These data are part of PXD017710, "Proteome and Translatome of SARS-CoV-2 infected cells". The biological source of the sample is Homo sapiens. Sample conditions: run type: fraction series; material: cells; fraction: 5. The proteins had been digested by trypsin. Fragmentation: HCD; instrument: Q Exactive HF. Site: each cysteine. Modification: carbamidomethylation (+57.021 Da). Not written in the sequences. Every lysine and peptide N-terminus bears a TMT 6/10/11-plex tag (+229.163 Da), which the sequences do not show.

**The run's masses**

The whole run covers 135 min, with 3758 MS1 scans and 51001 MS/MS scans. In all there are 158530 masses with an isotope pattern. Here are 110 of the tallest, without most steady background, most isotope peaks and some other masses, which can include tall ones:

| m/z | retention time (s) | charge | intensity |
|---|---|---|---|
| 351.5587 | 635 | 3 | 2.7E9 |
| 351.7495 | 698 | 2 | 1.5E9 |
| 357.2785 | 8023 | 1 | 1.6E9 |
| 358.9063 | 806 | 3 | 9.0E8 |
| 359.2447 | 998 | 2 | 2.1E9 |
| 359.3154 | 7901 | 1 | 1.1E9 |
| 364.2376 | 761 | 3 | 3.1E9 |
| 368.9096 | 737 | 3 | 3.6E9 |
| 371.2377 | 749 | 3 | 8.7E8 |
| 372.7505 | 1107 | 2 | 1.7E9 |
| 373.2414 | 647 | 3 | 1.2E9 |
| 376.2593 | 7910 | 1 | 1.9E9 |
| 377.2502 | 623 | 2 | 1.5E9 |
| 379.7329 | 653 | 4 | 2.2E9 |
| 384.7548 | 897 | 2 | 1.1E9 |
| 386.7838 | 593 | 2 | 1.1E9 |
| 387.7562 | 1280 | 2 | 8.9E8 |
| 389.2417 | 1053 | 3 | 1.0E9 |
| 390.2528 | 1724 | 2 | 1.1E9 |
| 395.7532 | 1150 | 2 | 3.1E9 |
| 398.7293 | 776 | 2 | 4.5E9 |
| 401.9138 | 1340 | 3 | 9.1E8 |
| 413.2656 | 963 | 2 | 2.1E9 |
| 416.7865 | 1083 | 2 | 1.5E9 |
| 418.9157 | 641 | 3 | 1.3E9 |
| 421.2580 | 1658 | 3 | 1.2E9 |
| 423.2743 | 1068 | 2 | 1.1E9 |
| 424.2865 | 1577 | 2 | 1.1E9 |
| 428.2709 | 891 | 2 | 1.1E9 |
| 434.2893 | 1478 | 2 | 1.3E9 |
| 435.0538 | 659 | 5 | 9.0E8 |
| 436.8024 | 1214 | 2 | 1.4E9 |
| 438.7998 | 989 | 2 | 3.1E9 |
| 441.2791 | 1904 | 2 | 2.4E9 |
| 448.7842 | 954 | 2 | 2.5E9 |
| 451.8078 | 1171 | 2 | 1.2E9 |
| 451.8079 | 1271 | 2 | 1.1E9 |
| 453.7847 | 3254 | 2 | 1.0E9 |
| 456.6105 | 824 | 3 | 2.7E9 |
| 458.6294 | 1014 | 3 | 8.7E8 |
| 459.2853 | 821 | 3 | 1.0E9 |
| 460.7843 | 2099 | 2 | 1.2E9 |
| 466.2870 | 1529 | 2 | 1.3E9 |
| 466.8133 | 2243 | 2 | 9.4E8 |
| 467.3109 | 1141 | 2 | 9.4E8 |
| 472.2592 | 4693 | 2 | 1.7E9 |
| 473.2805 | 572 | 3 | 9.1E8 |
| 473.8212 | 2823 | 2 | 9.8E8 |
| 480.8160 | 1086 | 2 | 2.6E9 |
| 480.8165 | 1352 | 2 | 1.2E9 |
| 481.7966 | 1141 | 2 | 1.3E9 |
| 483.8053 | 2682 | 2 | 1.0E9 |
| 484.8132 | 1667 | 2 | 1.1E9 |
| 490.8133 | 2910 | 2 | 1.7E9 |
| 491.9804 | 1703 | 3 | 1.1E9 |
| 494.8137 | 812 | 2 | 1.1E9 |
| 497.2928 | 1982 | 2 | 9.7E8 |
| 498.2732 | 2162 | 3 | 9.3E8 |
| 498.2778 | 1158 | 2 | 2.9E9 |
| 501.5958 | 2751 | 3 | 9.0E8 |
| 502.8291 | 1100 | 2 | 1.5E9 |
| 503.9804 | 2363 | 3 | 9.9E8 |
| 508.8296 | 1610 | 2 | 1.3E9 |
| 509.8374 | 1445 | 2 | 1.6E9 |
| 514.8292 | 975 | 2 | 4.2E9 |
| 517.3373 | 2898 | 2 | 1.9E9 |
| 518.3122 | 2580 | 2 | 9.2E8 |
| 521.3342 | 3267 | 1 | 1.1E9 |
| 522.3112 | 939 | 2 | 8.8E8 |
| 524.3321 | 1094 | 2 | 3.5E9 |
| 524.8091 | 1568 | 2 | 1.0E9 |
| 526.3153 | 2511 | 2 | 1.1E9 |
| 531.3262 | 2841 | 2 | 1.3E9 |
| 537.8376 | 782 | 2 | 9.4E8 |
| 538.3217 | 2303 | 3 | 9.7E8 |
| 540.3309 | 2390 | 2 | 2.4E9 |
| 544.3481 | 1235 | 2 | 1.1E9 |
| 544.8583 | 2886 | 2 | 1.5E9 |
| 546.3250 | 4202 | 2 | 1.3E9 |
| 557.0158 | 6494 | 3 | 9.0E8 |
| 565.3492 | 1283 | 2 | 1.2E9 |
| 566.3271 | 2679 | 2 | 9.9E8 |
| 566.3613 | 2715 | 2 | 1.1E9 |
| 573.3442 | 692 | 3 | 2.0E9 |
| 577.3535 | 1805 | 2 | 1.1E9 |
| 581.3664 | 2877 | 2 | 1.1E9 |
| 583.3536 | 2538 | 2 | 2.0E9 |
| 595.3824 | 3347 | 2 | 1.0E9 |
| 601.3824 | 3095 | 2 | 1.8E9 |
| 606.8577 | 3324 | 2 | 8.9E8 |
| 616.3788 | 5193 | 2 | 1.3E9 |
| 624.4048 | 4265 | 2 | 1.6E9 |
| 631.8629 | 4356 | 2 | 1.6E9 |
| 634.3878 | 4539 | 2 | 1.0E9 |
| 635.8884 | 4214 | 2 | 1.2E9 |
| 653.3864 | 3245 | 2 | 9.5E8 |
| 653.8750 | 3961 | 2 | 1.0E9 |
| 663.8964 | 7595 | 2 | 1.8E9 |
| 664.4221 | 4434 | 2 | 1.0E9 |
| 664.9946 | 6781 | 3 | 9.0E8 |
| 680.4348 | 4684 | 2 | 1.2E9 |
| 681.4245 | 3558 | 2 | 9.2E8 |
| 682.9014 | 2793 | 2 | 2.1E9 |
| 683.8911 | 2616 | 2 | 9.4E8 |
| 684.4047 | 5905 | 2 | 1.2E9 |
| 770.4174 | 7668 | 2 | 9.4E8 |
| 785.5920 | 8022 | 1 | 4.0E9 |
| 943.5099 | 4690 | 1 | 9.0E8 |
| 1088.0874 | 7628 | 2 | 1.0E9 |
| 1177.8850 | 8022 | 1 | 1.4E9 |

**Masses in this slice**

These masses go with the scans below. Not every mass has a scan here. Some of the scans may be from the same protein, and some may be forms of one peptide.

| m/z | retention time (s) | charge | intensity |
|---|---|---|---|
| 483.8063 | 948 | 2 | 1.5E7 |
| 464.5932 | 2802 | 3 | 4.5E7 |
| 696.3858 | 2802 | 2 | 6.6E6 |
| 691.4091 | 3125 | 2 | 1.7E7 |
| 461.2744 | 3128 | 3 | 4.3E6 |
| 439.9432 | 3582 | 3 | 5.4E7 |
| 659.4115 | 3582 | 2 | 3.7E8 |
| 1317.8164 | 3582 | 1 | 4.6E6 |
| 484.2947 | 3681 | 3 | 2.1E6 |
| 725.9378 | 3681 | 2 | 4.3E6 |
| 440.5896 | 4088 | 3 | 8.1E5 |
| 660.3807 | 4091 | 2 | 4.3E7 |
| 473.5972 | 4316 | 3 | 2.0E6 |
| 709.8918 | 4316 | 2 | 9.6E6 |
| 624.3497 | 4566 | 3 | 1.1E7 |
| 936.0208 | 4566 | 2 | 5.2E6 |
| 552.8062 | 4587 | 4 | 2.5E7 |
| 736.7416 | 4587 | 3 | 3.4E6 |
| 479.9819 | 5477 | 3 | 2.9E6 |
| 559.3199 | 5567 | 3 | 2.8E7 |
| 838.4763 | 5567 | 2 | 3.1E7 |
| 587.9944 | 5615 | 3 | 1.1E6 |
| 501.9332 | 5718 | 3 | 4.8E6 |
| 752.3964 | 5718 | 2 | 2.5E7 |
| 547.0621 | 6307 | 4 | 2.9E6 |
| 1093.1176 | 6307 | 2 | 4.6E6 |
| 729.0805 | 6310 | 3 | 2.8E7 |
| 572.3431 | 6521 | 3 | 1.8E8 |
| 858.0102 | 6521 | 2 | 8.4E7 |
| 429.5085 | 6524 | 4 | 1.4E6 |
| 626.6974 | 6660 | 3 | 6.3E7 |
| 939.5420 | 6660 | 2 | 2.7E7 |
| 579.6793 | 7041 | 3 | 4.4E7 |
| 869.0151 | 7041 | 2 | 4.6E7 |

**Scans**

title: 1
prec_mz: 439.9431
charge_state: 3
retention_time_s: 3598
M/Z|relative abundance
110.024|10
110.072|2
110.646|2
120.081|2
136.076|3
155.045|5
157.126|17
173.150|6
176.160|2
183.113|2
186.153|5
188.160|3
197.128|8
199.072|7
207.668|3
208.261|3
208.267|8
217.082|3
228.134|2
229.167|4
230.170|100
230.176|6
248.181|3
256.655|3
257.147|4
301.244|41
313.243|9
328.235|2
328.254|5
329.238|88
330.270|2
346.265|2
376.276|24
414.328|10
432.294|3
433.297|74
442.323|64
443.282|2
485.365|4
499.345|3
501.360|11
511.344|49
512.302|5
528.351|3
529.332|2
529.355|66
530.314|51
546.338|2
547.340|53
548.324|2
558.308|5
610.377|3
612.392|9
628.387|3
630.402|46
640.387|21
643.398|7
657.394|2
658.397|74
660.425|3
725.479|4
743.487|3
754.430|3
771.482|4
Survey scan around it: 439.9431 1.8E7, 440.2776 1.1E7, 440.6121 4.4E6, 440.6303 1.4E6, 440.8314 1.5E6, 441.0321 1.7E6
Match: VISELNGK
Estimated probability: 99%
Peak assignments:
internal SE-18: 199.072
internal SE: 217.082
internal LN: 228.134
tag ion: 230.170
a1: 301.244
b1: 329.238
y1: 376.276
a2: 414.328
y2: 433.297
b2: 442.323
a3: 501.360
b3-18: 511.344
y3-18: 529.332
b3: 529.355
y3-17: 530.314
y3: 547.340
a4: 630.402
b4-18: 640.387
y4-17: 643.398
b4: 658.397
y4: 660.425
a5: 743.487
b5: 771.482

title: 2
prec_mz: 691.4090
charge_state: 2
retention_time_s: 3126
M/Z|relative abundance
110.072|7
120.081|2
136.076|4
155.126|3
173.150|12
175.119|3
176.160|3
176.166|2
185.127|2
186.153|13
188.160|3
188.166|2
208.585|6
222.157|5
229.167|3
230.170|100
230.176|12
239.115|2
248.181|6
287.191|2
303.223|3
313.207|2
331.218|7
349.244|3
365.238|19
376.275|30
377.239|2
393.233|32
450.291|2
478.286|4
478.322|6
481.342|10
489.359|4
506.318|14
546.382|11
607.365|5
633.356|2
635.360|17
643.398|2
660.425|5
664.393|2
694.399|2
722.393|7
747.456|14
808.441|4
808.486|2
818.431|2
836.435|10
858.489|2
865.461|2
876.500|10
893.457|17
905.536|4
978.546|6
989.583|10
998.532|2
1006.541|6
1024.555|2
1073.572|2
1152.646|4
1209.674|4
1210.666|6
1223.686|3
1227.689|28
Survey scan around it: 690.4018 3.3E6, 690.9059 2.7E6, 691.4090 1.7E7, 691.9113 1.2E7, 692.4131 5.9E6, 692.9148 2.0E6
Match: YLESNGIK
Estimated probability: 99%
Peak assignments:
imm Y: 136.076
tag ion: 230.170
a1: 365.238
y1: 376.275
b1: 393.233
a2: 478.322
y2: 489.359
b2: 506.318
y3: 546.382
a3: 607.365
b3: 635.360
y4-17: 643.398
y4: 660.425
a4: 694.399
b4: 722.393
y5: 747.456
a5: 808.441
b5-18: 818.431
b5: 836.435
y6-18: 858.489
a6: 865.461
y6: 876.500
b6: 893.457
a7: 978.546
y7: 989.583
b7: 1006.541

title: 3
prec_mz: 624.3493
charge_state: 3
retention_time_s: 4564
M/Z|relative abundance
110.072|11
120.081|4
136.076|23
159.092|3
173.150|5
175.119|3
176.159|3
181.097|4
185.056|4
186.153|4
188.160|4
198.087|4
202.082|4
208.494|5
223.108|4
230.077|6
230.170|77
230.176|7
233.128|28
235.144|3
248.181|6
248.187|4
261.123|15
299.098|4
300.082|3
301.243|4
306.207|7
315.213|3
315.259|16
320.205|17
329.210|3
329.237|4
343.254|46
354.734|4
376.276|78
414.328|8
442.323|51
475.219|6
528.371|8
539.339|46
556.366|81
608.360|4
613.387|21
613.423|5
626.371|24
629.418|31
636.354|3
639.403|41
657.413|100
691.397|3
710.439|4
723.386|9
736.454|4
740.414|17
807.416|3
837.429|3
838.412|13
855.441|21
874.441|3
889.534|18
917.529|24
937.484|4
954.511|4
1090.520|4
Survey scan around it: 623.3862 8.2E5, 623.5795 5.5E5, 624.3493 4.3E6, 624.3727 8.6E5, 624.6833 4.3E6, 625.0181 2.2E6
Match: LVNTPYVDNSYK
Estimated probability: 99%
Peak assignments:
imm Y: 136.076
internal NS: 202.082
internal DN: 230.077
tag ion: 230.170
internal PY-28: 233.128
internal PY: 261.123
a1: 315.259
b1: 343.254
y1: 376.276
a2: 414.328
b2: 442.323
internal PYVD: 475.219
a3: 528.371
y2: 539.339
b3: 556.366
y3-18: 608.360
y3: 626.371
a4: 629.418
b4-18: 639.403
b4: 657.413
y4-17: 723.386
b5-18: 736.454
y4: 740.414
y5-18: 837.429
y5-17: 838.412
y5: 855.441
a6: 889.534
b6: 917.529
y6-17: 937.484
y6: 954.511

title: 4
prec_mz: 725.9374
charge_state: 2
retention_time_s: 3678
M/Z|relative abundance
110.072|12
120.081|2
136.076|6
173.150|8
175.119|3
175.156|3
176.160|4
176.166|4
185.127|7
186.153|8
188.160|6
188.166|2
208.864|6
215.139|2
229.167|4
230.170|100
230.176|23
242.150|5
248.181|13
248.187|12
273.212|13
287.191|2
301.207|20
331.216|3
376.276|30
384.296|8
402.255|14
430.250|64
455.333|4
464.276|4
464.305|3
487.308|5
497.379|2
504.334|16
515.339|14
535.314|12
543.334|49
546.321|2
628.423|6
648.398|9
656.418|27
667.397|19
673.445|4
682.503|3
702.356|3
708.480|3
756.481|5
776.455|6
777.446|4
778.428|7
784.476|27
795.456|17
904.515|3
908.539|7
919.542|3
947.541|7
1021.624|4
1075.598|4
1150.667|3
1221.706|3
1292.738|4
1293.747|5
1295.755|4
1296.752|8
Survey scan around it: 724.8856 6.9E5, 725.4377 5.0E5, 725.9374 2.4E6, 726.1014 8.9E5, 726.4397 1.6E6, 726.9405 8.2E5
Match: AELIQYQK
Estimated probability: 99%
Peak assignments:
imm Y: 136.076
tag ion: 230.170
internal IQ: 242.150
a1: 273.212
b1: 301.207
y1: 376.276
a2: 402.255
b2: 430.250
y2-17: 487.308
y2: 504.334
a3: 515.339
b3: 543.334
a4: 628.423
b4: 656.418
y3: 667.397
a5: 756.481
y4-18: 777.446
y4-17: 778.428
b5: 784.476
y4: 795.456
y5: 908.539
a6: 919.542
b6: 947.541
y6: 1021.624
b7: 1075.598
y7: 1150.667

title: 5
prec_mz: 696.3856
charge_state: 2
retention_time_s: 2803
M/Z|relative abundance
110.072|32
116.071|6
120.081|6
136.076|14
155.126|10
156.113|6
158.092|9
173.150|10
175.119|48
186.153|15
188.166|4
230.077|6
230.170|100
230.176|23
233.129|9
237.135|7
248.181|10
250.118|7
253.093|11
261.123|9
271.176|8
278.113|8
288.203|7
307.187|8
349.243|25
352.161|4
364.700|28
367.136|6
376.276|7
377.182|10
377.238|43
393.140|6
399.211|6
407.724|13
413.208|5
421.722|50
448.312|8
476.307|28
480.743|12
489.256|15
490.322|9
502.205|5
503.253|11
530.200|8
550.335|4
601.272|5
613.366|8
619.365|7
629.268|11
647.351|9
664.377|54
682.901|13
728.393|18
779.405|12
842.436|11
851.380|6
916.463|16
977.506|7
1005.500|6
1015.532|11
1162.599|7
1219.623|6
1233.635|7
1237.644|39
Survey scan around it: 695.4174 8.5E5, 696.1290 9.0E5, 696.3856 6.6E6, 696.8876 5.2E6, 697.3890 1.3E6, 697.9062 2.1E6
Match: FVHDNYVIR
Estimated probability: 99%
Peak assignments:
imm H: 110.072
imm F: 120.081
imm Y: 136.076
y1-17: 158.092
y1: 175.119
internal DN: 230.077
tag ion: 230.170
internal VH: 237.135
internal NY-28: 250.118
internal HD: 253.093
y2-17: 271.176
internal NY: 278.113
y2: 288.203
a1: 349.243
internal VHD: 352.161
b4^2+: 364.700
internal HDN: 367.136
internal NYV: 377.182
b1: 377.238
internal DNY: 393.140
b5-17^2+: 413.208
b5^2+: 421.722
a2: 448.312
b2: 476.307
b6^2+: 503.253
internal HDNY: 530.200
y4: 550.335
b3: 613.366
y5-17: 647.351
y5: 664.377
b4: 728.393
y6: 779.405
b5: 842.436
y7: 916.463
a6: 977.506
b6: 1005.500
y8: 1015.532

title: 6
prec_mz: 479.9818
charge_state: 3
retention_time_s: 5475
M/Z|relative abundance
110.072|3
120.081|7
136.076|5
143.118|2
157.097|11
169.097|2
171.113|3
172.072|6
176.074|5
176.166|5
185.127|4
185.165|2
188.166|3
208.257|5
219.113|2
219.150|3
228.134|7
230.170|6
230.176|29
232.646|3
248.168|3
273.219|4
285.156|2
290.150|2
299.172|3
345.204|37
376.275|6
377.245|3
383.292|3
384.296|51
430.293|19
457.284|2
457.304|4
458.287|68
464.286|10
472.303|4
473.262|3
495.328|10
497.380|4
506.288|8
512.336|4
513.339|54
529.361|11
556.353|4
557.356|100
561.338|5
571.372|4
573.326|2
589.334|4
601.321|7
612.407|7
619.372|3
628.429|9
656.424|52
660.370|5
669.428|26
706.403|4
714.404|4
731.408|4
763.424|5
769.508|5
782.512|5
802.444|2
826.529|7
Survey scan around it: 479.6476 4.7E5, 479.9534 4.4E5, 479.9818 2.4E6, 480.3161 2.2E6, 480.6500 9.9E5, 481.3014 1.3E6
Match: unassigned

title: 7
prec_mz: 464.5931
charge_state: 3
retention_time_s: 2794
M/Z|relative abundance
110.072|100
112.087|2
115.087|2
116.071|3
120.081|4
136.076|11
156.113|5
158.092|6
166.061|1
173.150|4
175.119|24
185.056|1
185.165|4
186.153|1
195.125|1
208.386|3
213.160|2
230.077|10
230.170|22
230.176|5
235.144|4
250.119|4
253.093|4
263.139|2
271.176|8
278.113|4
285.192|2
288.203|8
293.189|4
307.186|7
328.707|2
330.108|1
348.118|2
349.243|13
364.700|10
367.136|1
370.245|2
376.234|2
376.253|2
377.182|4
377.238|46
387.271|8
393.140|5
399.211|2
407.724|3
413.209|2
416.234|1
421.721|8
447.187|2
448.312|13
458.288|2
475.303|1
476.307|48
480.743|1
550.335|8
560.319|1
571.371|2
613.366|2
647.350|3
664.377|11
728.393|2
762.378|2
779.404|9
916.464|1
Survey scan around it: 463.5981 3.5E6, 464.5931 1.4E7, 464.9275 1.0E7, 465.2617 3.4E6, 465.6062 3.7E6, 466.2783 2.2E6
The same neutral mass as scan 5, at another charge and at about the same time. The peaks in common include that scan's b4^2+, b5^2+, y1, y2, y4, y5, y6 and y7.
Match: FVHDNYVIR
Estimated probability: 99%
Peak assignments:
imm H: 110.072
imm R-17: 112.087
imm F: 120.081
imm Y: 136.076
y1-17: 158.092
y1: 175.119
internal VI-28: 185.165
internal VI: 213.160
internal DN: 230.077
tag ion: 230.170
internal YV-28: 235.144
internal NY-28: 250.119
internal HD: 253.093
internal YV: 263.139
y2-17: 271.176
internal NY: 278.113
y2: 288.203
b3^2+: 307.186
a1: 349.243
b4^2+: 364.700
internal HDN: 367.136
y3-17: 370.245
internal NYV: 377.182
b1: 377.238
y3: 387.271
internal DNY: 393.140
b5-17^2+: 413.209
b5^2+: 421.721
a2: 448.312
b2: 476.307
y4: 550.335
b3: 613.366
y5-17: 647.350
y5: 664.377
b4: 728.393
y6-17: 762.378
y6: 779.404
y7: 916.464

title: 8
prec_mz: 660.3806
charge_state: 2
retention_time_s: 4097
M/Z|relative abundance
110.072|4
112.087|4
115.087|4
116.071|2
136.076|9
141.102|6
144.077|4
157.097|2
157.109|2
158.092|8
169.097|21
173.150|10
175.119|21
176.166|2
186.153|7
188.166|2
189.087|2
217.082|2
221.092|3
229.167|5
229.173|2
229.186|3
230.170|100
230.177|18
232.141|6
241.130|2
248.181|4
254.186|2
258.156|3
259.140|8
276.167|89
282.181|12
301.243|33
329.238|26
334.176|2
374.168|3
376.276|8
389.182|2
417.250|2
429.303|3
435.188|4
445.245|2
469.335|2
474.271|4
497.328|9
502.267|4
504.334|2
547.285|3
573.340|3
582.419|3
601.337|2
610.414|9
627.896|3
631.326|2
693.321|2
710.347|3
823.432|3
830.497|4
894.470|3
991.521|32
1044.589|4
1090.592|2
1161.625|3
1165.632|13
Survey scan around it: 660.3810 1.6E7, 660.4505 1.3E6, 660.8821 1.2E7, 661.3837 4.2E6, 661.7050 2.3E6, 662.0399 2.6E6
Match: VPAIYGVDTR
Estimated probability: 99%
Peak assignments:
imm R-17: 112.087
imm Y: 136.076
internal PA-28: 141.102
internal GV: 157.097
y1-18: 157.109
y1-17: 158.092
internal PA: 169.097
y1: 175.119
internal DT-28: 189.087
internal DT: 217.082
internal YG: 221.092
tag ion: 230.170
y2-18: 258.156
y2-17: 259.140
y2: 276.167
internal PAI: 282.181
a1: 301.243
b1: 329.238
internal IYG: 334.176
y3-17: 374.168
internal YGVD: 435.188
internal PAIY: 445.245
a3: 469.335
b3: 497.328
internal PAIYG: 502.267
y5: 547.285
a4: 582.419
internal PAIYGV: 601.337
b4: 610.414
y6-17: 693.321
y6: 710.347
y7: 823.432
b6: 830.497
y8: 894.470
y9: 991.521
b8: 1044.589

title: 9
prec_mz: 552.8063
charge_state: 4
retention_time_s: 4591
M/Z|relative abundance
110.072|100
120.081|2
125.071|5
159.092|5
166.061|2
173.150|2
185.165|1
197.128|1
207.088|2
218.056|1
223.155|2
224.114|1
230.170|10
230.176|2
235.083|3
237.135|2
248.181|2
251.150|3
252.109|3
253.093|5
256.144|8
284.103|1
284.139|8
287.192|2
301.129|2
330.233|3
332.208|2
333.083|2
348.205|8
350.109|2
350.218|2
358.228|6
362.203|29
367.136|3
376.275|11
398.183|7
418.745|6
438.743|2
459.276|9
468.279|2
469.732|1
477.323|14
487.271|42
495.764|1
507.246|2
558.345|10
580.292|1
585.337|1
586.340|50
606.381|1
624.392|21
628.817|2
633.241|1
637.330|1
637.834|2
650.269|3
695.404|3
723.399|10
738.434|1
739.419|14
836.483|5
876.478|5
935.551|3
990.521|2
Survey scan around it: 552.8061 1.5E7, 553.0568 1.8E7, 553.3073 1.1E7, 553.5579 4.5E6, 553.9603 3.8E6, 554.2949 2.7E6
Match: GAEVHLVPWNHDFTK
Estimated probability: 99%
Peak assignments:
imm H: 110.072
imm F: 120.081
imm W: 159.092
internal VP: 197.128
internal HL-28: 223.155
internal NH-28: 224.114
tag ion: 230.170
internal VH: 237.135
internal HL: 251.150
internal NH: 252.109
internal HD: 253.093
internal PW-28: 256.144
internal PW: 284.139
b1: 287.192
internal WN: 301.129
a2: 330.233
internal VHL: 350.218
b2: 358.228
b5^2+: 362.203
internal NHD: 367.136
y1: 376.275
internal PWN: 398.183
b6^2+: 418.745
y5^2+: 438.743
a3: 459.276
b7^2+: 468.279
y2: 477.323
b3: 487.271
y6^2+: 495.764
a4: 558.345
y7-17^2+: 580.292
b4: 586.340
y3-18: 606.381
y3: 624.392
y8-17^2+: 628.817
y8^2+: 637.330
y8^2+ 13C: 637.834
internal PWNHD: 650.269
a5: 695.404
b5: 723.399
y4: 739.419
b6: 836.483
y5: 876.478
b7: 935.551
y6: 990.521

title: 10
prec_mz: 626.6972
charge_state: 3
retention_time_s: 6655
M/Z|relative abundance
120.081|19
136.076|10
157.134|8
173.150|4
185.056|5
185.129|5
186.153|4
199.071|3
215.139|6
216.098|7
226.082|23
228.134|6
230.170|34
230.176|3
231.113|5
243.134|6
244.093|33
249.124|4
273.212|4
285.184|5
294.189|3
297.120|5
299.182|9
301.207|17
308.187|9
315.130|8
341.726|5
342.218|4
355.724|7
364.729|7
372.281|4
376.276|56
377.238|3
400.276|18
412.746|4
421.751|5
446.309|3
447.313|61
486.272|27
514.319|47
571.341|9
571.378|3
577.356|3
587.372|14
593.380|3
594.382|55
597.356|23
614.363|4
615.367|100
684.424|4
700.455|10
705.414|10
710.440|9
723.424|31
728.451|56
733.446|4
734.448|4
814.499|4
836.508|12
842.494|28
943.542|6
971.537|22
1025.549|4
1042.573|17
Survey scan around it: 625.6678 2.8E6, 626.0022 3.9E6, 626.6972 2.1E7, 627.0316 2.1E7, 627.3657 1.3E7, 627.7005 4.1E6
Match: AVNTLNEALEFAK
Estimated probability: 99%
Peak assignments:
imm F: 120.081
internal AL-28: 157.134
internal AL: 185.129
internal TL: 215.139
internal NT: 216.098
internal NE-18: 226.082
internal LN: 228.134
tag ion: 230.170
internal LE: 243.134
internal NE: 244.093
a1: 273.212
internal NEA-18: 297.120
b1: 301.207
internal NEA: 315.130
a2: 372.281
y1: 376.276
b2: 400.276
y2: 447.313
b3: 514.319
y3-17: 577.356
a4: 587.372
y3: 594.382
b4-18: 597.356
b4: 615.367
a5: 700.455
y4-18: 705.414
b5-18: 710.440
y4: 723.424
b5: 728.451
a6: 814.499
y5: 836.508
b6: 842.494
a7: 943.542
b7: 971.537
b8-17: 1025.549
b8: 1042.573

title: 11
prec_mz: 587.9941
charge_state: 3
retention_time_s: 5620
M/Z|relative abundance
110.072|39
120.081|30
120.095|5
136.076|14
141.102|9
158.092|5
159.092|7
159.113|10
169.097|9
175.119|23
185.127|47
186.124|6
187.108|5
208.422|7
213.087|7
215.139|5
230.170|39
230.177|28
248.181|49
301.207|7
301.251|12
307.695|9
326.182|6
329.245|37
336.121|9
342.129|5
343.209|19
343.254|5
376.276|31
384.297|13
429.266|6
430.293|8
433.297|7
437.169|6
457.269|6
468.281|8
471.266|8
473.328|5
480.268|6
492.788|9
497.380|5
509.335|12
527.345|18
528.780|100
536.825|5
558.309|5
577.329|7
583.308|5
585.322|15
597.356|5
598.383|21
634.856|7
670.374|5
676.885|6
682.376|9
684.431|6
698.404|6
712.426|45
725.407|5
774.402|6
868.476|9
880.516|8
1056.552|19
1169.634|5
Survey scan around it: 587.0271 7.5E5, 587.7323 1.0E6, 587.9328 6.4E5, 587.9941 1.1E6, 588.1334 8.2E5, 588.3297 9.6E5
Match: not identified

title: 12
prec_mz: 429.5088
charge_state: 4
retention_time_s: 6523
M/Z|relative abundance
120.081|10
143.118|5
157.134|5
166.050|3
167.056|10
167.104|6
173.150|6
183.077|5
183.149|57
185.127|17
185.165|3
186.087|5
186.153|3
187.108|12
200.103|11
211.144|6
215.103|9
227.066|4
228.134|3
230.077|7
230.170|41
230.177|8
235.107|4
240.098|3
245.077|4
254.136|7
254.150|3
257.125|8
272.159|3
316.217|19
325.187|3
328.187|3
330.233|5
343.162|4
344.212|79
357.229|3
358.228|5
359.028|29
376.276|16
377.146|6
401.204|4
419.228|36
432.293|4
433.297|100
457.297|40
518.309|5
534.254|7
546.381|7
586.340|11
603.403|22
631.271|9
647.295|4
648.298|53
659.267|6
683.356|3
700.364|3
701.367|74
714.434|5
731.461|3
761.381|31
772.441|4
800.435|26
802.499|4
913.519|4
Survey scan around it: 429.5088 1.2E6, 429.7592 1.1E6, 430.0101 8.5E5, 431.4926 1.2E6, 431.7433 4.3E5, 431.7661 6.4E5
Match: NIEDVIAQGIGK
Estimated probability: 99%
Peak assignments:
internal IA-28: 157.134
internal IA: 185.127
internal QG: 186.087
internal DV-28: 187.108
internal AQ: 200.103
internal DV: 215.103
internal ED-18: 227.066
internal GIG: 228.134
tag ion: 230.170
internal ED: 245.077
internal AQG: 257.125
a1: 316.217
internal DVI: 328.187
b1: 344.212
y1: 376.276
y2: 433.297
b2: 457.297
y3: 546.381
b3: 586.340
y4: 603.403
b4-18: 683.356
b4: 701.367
y5-17: 714.434
y5: 731.461
a5: 772.441
b5: 800.435
y6: 802.499
b6: 913.519

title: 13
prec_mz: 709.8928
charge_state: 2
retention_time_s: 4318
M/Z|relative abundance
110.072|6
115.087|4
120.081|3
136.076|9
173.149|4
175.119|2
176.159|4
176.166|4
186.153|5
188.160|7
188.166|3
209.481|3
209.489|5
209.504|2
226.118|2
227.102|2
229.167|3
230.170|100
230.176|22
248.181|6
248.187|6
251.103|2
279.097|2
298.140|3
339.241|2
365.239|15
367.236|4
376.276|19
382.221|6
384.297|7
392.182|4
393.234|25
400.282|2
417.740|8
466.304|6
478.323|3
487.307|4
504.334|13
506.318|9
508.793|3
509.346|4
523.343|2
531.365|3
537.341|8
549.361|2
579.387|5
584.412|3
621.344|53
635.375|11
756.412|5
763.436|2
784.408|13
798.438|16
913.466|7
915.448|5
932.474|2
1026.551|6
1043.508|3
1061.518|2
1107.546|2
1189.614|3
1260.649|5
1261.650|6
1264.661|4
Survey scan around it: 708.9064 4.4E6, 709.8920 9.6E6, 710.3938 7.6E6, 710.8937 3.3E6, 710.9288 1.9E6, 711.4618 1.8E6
Match: YLDYMQK
Estimated probability: 99%
Peak assignments:
imm Y: 136.076
tag ion: 230.170
internal DY-28: 251.103
internal DY: 279.097
a1: 365.239
y1: 376.276
internal LDY: 392.182
b1: 393.234
a2: 478.323
y2-17: 487.307
y2: 504.334
b2: 506.318
b3: 621.344
y3: 635.375
a4: 756.412
b4: 784.408
y4: 798.438
y5: 913.466
b5: 915.448
y6: 1026.551
b6: 1043.508

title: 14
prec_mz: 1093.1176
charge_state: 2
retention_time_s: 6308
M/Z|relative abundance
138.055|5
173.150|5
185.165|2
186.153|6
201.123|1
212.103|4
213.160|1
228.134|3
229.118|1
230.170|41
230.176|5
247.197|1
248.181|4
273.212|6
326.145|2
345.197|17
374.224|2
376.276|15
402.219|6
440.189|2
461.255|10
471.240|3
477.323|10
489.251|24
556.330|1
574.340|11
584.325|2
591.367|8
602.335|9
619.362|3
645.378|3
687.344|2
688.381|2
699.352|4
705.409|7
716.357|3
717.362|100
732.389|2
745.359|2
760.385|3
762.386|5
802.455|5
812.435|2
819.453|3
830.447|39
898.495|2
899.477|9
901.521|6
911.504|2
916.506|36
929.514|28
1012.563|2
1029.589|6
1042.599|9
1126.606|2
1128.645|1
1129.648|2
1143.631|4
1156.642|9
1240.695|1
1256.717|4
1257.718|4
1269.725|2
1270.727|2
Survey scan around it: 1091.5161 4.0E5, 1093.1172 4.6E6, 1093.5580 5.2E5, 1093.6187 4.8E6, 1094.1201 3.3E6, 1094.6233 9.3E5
Match: DGSIDLVINLPNNNTK
Estimated probability: 99%
Peak assignments:
internal LV-28: 185.165
internal SI: 201.123
internal PN: 212.103
internal LV: 213.160
internal IN: 228.134
internal ID: 229.118
tag ion: 230.170
internal PNN: 326.145
b1: 345.197
a2: 374.224
y1: 376.276
b2: 402.219
internal PNNN: 440.189
a3: 461.255
b3-18: 471.240
y2: 477.323
b3: 489.251
y3-17: 574.340
b4-18: 584.325
y3: 591.367
b4: 602.335
y4-17: 688.381
b5-18: 699.352
y4: 705.409
b5: 717.362
a6: 802.455
b6-18: 812.435
y5: 819.453
b6: 830.447
y6-18: 898.495
y6-17: 899.477
a7: 901.521
b7-18: 911.504
y6: 916.506
b7: 929.514
y7-17: 1012.563
y7: 1029.589
b8: 1042.599
y8-17: 1126.606
a9: 1128.645
a9 13C: 1129.648
y8: 1143.631
b9: 1156.642
y9: 1256.717
y9 13C: 1257.718
b10: 1269.725
b10 13C: 1270.727

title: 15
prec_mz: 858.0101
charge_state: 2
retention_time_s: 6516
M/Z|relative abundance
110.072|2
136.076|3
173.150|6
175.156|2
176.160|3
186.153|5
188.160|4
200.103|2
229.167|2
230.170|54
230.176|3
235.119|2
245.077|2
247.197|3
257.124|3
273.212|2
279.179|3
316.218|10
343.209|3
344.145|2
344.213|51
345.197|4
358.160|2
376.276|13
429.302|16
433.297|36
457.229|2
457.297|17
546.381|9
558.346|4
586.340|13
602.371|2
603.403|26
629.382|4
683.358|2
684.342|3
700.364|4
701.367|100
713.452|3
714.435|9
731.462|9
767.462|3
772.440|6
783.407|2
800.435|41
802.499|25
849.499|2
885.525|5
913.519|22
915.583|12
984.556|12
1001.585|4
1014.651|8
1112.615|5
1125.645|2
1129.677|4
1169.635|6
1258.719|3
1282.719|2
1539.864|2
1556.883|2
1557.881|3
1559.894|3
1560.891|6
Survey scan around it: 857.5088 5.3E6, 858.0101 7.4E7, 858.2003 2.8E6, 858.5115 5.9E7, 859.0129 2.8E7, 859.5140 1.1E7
Same neutral mass as scan 12, at another charge and at about the same time. The peaks in common include that scan's b5, b6, y1, y2, y3, y4, y5 and y6.
Match: NIEDVIAQGIGK
Estimated probability: 99%
Peak assignments:
internal AQ: 200.103
tag ion: 230.170
internal ED: 245.077
internal AQG: 257.124
a1: 316.218
internal EDV: 344.145
b1: 344.213
internal IED: 358.160
y1: 376.276
a2: 429.302
y2: 433.297
internal IEDV: 457.229
b2: 457.297
y3: 546.381
a3: 558.346
b3: 586.340
y4: 603.403
b4-18: 683.358
b4-17: 684.342
b4: 701.367
y5-17: 714.435
y5: 731.462
a5: 772.440
b5-17: 783.407
b5: 800.435
y6: 802.499
precursor-17^2+: 849.499
a6: 885.525
b6: 913.519
y7: 915.583
b7: 984.556
y8: 1014.651
b8: 1112.615
y9: 1129.677
b9: 1169.635
y10: 1258.719
b10: 1282.719

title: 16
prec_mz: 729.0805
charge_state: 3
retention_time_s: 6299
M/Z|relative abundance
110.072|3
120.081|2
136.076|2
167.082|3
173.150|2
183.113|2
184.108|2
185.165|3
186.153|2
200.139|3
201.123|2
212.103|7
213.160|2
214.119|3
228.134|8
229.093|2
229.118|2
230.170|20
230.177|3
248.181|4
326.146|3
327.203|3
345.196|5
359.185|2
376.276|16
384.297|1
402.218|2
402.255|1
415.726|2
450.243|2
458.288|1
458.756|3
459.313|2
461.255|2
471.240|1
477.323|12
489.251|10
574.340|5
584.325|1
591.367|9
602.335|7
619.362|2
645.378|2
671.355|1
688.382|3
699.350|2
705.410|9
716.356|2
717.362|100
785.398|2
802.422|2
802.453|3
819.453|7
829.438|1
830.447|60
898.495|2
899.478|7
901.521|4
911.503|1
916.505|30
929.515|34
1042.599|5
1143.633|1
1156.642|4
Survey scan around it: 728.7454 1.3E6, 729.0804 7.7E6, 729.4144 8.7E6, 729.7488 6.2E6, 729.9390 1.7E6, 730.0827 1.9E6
The same neutral mass as scan 14, in a different charge state and at about the same time. Recurring here: scan 14's b9, y1, y2, y3, y4, y5, y6 and y8.
Match: DGSIDLVINLPNNNTK
Estimated probability: 99%
Peak assignments:
internal SI-18: 183.113
internal PN-28: 184.108
internal LV-28: 185.165
internal IN-28: 200.139
internal SI: 201.123
internal PN: 212.103
internal LV: 213.160
internal IN: 228.134
internal NN: 229.093
internal ID: 229.118
tag ion: 230.170
internal PNN: 326.146
internal VIN: 327.203
b1: 345.196
y1: 376.276
b2: 402.218
y6-17^2+: 450.243
y6^2+: 458.756
y2-18: 459.313
a3: 461.255
b3-18: 471.240
y2: 477.323
b3: 489.251
y3-17: 574.340
b4-18: 584.325
y3: 591.367
b4: 602.335
y4-17: 688.382
b5-18: 699.350
y4: 705.410
b5: 717.362
y5-17: 802.422
a6: 802.453
y5: 819.453
b6: 830.447
y6-18: 898.495
y6-17: 899.478
a7: 901.521
b7-18: 911.503
y6: 916.505
b7: 929.515
b8: 1042.599
y8: 1143.633
b9: 1156.642

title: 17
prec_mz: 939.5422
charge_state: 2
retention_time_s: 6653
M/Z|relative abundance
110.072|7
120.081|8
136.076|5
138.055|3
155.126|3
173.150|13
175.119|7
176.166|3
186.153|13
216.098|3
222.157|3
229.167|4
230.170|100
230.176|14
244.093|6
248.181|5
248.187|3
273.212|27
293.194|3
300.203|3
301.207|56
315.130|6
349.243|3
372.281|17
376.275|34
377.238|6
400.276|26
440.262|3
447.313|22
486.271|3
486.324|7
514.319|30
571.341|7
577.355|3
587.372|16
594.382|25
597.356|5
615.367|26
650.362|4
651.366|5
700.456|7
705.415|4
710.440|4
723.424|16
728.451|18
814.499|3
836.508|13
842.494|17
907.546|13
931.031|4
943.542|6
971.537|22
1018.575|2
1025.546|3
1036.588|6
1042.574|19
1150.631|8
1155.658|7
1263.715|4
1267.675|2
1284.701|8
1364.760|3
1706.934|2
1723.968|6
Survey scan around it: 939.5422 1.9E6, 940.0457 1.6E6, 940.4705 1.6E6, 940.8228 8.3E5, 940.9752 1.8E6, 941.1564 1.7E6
The same neutral mass as scan 10, at another charge and at about the same time. The peaks in common include that scan's b6, b7, b8, y1, y2, y3, y4 and y5.
Match: AVNTLNEALEFAK
Estimated probability: 99%
Peak assignments:
imm F: 120.081
internal NT: 216.098
tag ion: 230.170
internal NE: 244.093
a1: 273.212
b1: 301.207
internal NEA: 315.130
a2: 372.281
y1: 376.275
b2: 400.276
y2: 447.313
a3: 486.324
b3: 514.319
y3-17: 577.355
a4: 587.372
y3: 594.382
b4-18: 597.356
b4: 615.367
a5: 700.456
y4-18: 705.415
b5-18: 710.440
y4: 723.424
b5: 728.451
a6: 814.499
y5: 836.508
b6: 842.494
y6: 907.546
precursor-17^2+: 931.031
a7: 943.542
b7: 971.537
y7-18: 1018.575
b8-17: 1025.546
y7: 1036.588
b8: 1042.574
y8: 1150.631
b9: 1155.658
y9: 1263.715
b10-17: 1267.675
b10: 1284.701
y10: 1364.760

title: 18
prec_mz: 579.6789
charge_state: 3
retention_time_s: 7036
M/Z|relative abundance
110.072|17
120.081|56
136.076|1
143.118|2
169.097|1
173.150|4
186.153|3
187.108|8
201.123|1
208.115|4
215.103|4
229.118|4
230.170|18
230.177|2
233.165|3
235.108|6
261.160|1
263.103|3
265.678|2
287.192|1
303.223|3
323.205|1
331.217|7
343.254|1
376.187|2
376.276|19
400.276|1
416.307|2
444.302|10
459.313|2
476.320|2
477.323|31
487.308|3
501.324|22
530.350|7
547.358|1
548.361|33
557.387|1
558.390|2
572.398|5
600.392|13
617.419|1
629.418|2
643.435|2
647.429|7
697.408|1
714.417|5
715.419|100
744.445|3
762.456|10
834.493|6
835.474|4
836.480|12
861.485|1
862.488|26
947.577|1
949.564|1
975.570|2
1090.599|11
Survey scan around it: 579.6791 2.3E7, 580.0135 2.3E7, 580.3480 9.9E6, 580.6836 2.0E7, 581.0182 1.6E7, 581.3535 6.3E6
Match: TLGVDFIDVATK
Estimated probability: 99%
Peak assignments:
imm F: 120.081
internal VD-28: 187.108
internal ID-28: 201.123
internal VD: 215.103
internal ID: 229.118
tag ion: 230.170
internal FI-28: 233.165
internal DF-28: 235.108
internal FI: 261.160
internal DF: 263.103
y3-18^2+: 265.678
a1: 303.223
b1: 331.217
internal DFI: 376.187
y1: 376.276
a2: 416.307
b2: 444.302
y2-18: 459.313
y2: 477.323
b3: 501.324
y3-18: 530.350
y3: 548.361
a4: 572.398
b4: 600.392
y4-18: 629.418
y4: 647.429
b5-18: 697.408
b5: 715.419
y5-18: 744.445
y5: 762.456
a6: 834.493
b6: 862.488
a7: 947.577
b7: 975.570
b8: 1090.599

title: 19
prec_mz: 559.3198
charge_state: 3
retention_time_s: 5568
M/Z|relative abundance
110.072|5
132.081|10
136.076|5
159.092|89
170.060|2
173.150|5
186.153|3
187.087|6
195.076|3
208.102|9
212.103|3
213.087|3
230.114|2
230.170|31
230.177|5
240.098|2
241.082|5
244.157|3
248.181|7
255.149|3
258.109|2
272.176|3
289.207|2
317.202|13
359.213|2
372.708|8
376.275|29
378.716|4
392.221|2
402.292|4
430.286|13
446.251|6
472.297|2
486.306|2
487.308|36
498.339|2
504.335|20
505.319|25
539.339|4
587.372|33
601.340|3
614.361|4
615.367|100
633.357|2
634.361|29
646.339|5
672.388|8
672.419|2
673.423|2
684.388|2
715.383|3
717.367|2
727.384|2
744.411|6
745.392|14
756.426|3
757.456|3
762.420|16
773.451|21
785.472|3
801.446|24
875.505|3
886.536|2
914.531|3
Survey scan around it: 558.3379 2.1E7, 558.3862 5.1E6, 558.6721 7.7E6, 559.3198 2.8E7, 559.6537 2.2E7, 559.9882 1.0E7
Match: SLGQWLQEEK
Estimated probability: 99%
Peak assignments:
imm W: 159.092
internal QE-28: 230.114
tag ion: 230.170
internal QE-18: 240.098
y2-18^2+: 244.157
internal QE: 258.109
a1: 289.207
b1: 317.202
y4-18^2+: 372.708
y1: 376.275
a2: 402.292
b2: 430.286
b3: 487.308
y2: 505.319
a4: 587.372
b4: 615.367
y3: 634.361
y4-18: 744.411
y4-17: 745.392
y4: 762.420
a5: 773.451
b5: 801.446
y5: 875.505
a6: 886.536
b6: 914.531

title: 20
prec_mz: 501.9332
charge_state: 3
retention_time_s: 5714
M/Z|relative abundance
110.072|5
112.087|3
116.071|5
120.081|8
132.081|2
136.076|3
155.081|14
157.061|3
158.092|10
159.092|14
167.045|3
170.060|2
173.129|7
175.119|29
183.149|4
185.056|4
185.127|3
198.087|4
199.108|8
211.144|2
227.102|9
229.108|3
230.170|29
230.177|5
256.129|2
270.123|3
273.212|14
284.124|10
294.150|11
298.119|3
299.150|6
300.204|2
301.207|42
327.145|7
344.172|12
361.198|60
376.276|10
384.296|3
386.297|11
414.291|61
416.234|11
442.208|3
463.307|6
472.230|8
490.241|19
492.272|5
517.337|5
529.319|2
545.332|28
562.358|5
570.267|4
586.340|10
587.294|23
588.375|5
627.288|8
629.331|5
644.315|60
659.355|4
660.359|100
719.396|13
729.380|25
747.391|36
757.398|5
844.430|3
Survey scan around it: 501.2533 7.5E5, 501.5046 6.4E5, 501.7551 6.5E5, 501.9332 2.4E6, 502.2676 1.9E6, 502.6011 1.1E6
Match: ALMDSLGPEWR
Estimated probability: 99%
Peak assignments:
imm R-17: 112.087
internal GP: 155.081
y1-17: 158.092
imm W: 159.092
y1: 175.119
internal PE-28: 199.108
internal PE: 227.102
tag ion: 230.170
a1: 273.212
internal GPE: 284.124
y4^2+: 294.150
b1: 301.207
y2-17: 344.172
y2: 361.198
a2: 386.297
b2: 414.291
y3-18: 472.230
y3: 490.241
a3: 517.337
b3: 545.332
y4-17: 570.267
y4: 587.294
y5-17: 627.288
y5: 644.315
b4: 660.359
a5: 719.396
b5-18: 729.380
b5: 747.391
y6: 757.398
y7: 844.430

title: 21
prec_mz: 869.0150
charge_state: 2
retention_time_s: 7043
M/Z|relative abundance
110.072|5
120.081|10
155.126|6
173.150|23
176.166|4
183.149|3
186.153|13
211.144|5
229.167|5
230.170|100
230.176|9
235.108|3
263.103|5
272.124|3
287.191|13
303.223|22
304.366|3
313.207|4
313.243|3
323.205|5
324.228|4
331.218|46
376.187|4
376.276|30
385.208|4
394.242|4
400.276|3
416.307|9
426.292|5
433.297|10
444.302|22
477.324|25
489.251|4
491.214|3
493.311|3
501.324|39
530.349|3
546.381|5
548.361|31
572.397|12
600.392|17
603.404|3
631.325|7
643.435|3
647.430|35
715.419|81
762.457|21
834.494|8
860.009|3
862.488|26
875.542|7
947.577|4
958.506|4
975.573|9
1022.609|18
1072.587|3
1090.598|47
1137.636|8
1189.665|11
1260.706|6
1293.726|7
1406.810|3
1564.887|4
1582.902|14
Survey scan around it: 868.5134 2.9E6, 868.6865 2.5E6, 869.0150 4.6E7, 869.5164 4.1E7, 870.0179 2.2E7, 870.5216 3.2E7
Same neutral mass as scan 18, in a different charge state and at about the same time. Shared peaks include scan 18's b6, b7, b8, y1, y2, y3, y4 and y5.
Match: TLGVDFIDVATK
Estimated probability: 99%
Peak assignments:
imm F: 120.081
tag ion: 230.170
internal DF-28: 235.108
internal DF: 263.103
internal GVD: 272.124
a1: 303.223
b1: 331.218
internal DFI: 376.187
y1: 376.276
internal LGVD: 385.208
a2: 416.307
b2-18: 426.292
b2: 444.302
y2: 477.324
internal DFID: 491.214
b3: 501.324
y3-18: 530.349
y3: 548.361
a4: 572.397
b4: 600.392
y4: 647.430
b5: 715.419
y5: 762.457
a6: 834.494
precursor-18^2+: 860.009
b6: 862.488
y6: 875.542
a7: 947.577
b7: 975.573
y7: 1022.609
b8-18: 1072.587
b8: 1090.598
y8: 1137.636
b9: 1189.665
b10: 1260.706
y10: 1293.726
y11: 1406.810

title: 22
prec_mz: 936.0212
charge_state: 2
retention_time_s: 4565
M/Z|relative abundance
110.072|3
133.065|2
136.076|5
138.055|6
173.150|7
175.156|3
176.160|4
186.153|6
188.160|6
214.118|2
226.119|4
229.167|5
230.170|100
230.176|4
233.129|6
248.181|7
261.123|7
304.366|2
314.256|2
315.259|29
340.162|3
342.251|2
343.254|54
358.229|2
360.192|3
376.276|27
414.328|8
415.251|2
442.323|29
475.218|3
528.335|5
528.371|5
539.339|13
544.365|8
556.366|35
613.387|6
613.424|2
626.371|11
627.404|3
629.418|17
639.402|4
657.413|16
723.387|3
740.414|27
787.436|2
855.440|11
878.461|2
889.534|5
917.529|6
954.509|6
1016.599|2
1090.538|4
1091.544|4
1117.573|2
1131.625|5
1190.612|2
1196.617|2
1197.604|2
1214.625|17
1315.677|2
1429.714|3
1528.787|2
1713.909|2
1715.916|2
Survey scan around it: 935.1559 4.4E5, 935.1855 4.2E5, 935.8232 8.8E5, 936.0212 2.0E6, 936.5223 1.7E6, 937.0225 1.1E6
Same neutral mass as scan 3, at another charge and at about the same time. Recurring here: that scan's b4, b6, y1, y2, y3, y4, y5 and y6.
Match: LVNTPYVDNSYK
Estimated probability: 99%
Peak assignments:
imm Y: 136.076
internal VN: 214.118
tag ion: 230.170
internal PY-28: 233.129
internal PY: 261.123
a1: 315.259
b1: 343.254
internal PYV: 360.192
y1: 376.276
a2: 414.328
b2: 442.323
internal PYVD: 475.218
a3: 528.371
y2: 539.339
b3: 556.366
y3: 626.371
a4: 629.418
b4-18: 639.402
b4: 657.413
y4-17: 723.387
y4: 740.414
y5: 855.440
a6: 889.534
b6: 917.529
y6: 954.509
b7: 1016.599
y7: 1117.573
b8: 1131.625
y8-18: 1196.617
y8-17: 1197.604
y8: 1214.625
y9: 1315.677
y10: 1429.714
y11: 1528.787

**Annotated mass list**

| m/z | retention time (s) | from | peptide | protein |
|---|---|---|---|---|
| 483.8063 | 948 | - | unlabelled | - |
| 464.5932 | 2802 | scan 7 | FVHDNYVIR | CPS1 |
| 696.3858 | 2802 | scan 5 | FVHDNYVIR | CPS1 |
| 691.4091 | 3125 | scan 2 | YLESNGIK | CPS1 |
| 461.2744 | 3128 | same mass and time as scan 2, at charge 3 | YLESNGIK | CPS1 |
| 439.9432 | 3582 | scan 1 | VISELNGK | RPLP2 |
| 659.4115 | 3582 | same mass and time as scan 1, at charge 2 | VISELNGK | RPLP2 |
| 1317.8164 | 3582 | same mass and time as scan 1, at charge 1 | VISELNGK | RPLP2 |
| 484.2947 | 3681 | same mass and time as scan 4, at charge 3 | AELIQYQK | CCDC93 |
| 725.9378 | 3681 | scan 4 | AELIQYQK | CCDC93 |
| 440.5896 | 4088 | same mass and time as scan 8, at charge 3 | VPAIYGVDTR | CPS1 |
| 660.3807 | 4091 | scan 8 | VPAIYGVDTR | CPS1 |
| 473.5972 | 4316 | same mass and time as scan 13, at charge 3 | YLDYMQK | LACTB |
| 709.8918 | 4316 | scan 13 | YLDYMQK | LACTB |
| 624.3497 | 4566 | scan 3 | LVNTPYVDNSYK | LACTB |
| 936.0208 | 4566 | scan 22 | LVNTPYVDNSYK | LACTB |
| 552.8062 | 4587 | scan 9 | GAEVHLVPWNHDFTK | CPS1 |
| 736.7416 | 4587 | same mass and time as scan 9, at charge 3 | GAEVHLVPWNHDFTK | CPS1 |
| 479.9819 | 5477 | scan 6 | unlabelled | - |
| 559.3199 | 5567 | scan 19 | SLGQWLQEEK | CPS1 |
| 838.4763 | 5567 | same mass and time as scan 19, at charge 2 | SLGQWLQEEK | CPS1 |
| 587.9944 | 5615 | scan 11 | unlabelled | - |
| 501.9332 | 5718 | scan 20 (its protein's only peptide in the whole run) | ALMDSLGPEWR | TOMM34 (rests on one peptide) |
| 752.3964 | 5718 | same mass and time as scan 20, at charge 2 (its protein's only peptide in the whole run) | ALMDSLGPEWR | TOMM34 (rests on one peptide) |
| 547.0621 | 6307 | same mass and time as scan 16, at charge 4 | DGSIDLVINLPNNNTK | CPS1 |
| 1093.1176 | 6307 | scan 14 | DGSIDLVINLPNNNTK | CPS1 |
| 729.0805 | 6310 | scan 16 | DGSIDLVINLPNNNTK | CPS1 |
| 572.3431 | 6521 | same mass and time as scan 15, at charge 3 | NIEDVIAQGIGK | RPLP2 |
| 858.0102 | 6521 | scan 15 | NIEDVIAQGIGK | RPLP2 |
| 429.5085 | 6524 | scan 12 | NIEDVIAQGIGK | RPLP2 |
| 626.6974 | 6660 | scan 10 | AVNTLNEALEFAK | CPS1 |
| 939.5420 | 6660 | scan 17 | AVNTLNEALEFAK | CPS1 |
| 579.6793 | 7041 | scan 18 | TLGVDFIDVATK | CPS1 |
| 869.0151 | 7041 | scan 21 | TLGVDFIDVATK | CPS1 |

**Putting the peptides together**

- Scans 1, 12 and 15: 2 peptides of Large ribosomal subunit protein P2 (RPLP2, P05387). These scans cover residues 42-61 of its 115 residues.
- Scans 2, 5, 7, 8, 9, 10, 14, 16, 17, 18, 19 and 21: 8 peptides of Carbamoyl-phosphate synthase [ammonia], mitochondrial (CPS1, P31327). These scans cover residues 120-127, 148-167, 239-253, 1108-1120, 1270-1281 and 1429-1453 of its 1500 residues.
- Scans 3, 13 and 22: 2 peptides of Serine beta-lactamase-like protein LACTB, mitochondrial (LACTB, P83111). These scans cover residues 343-349 and 383-394 of its 547 residues.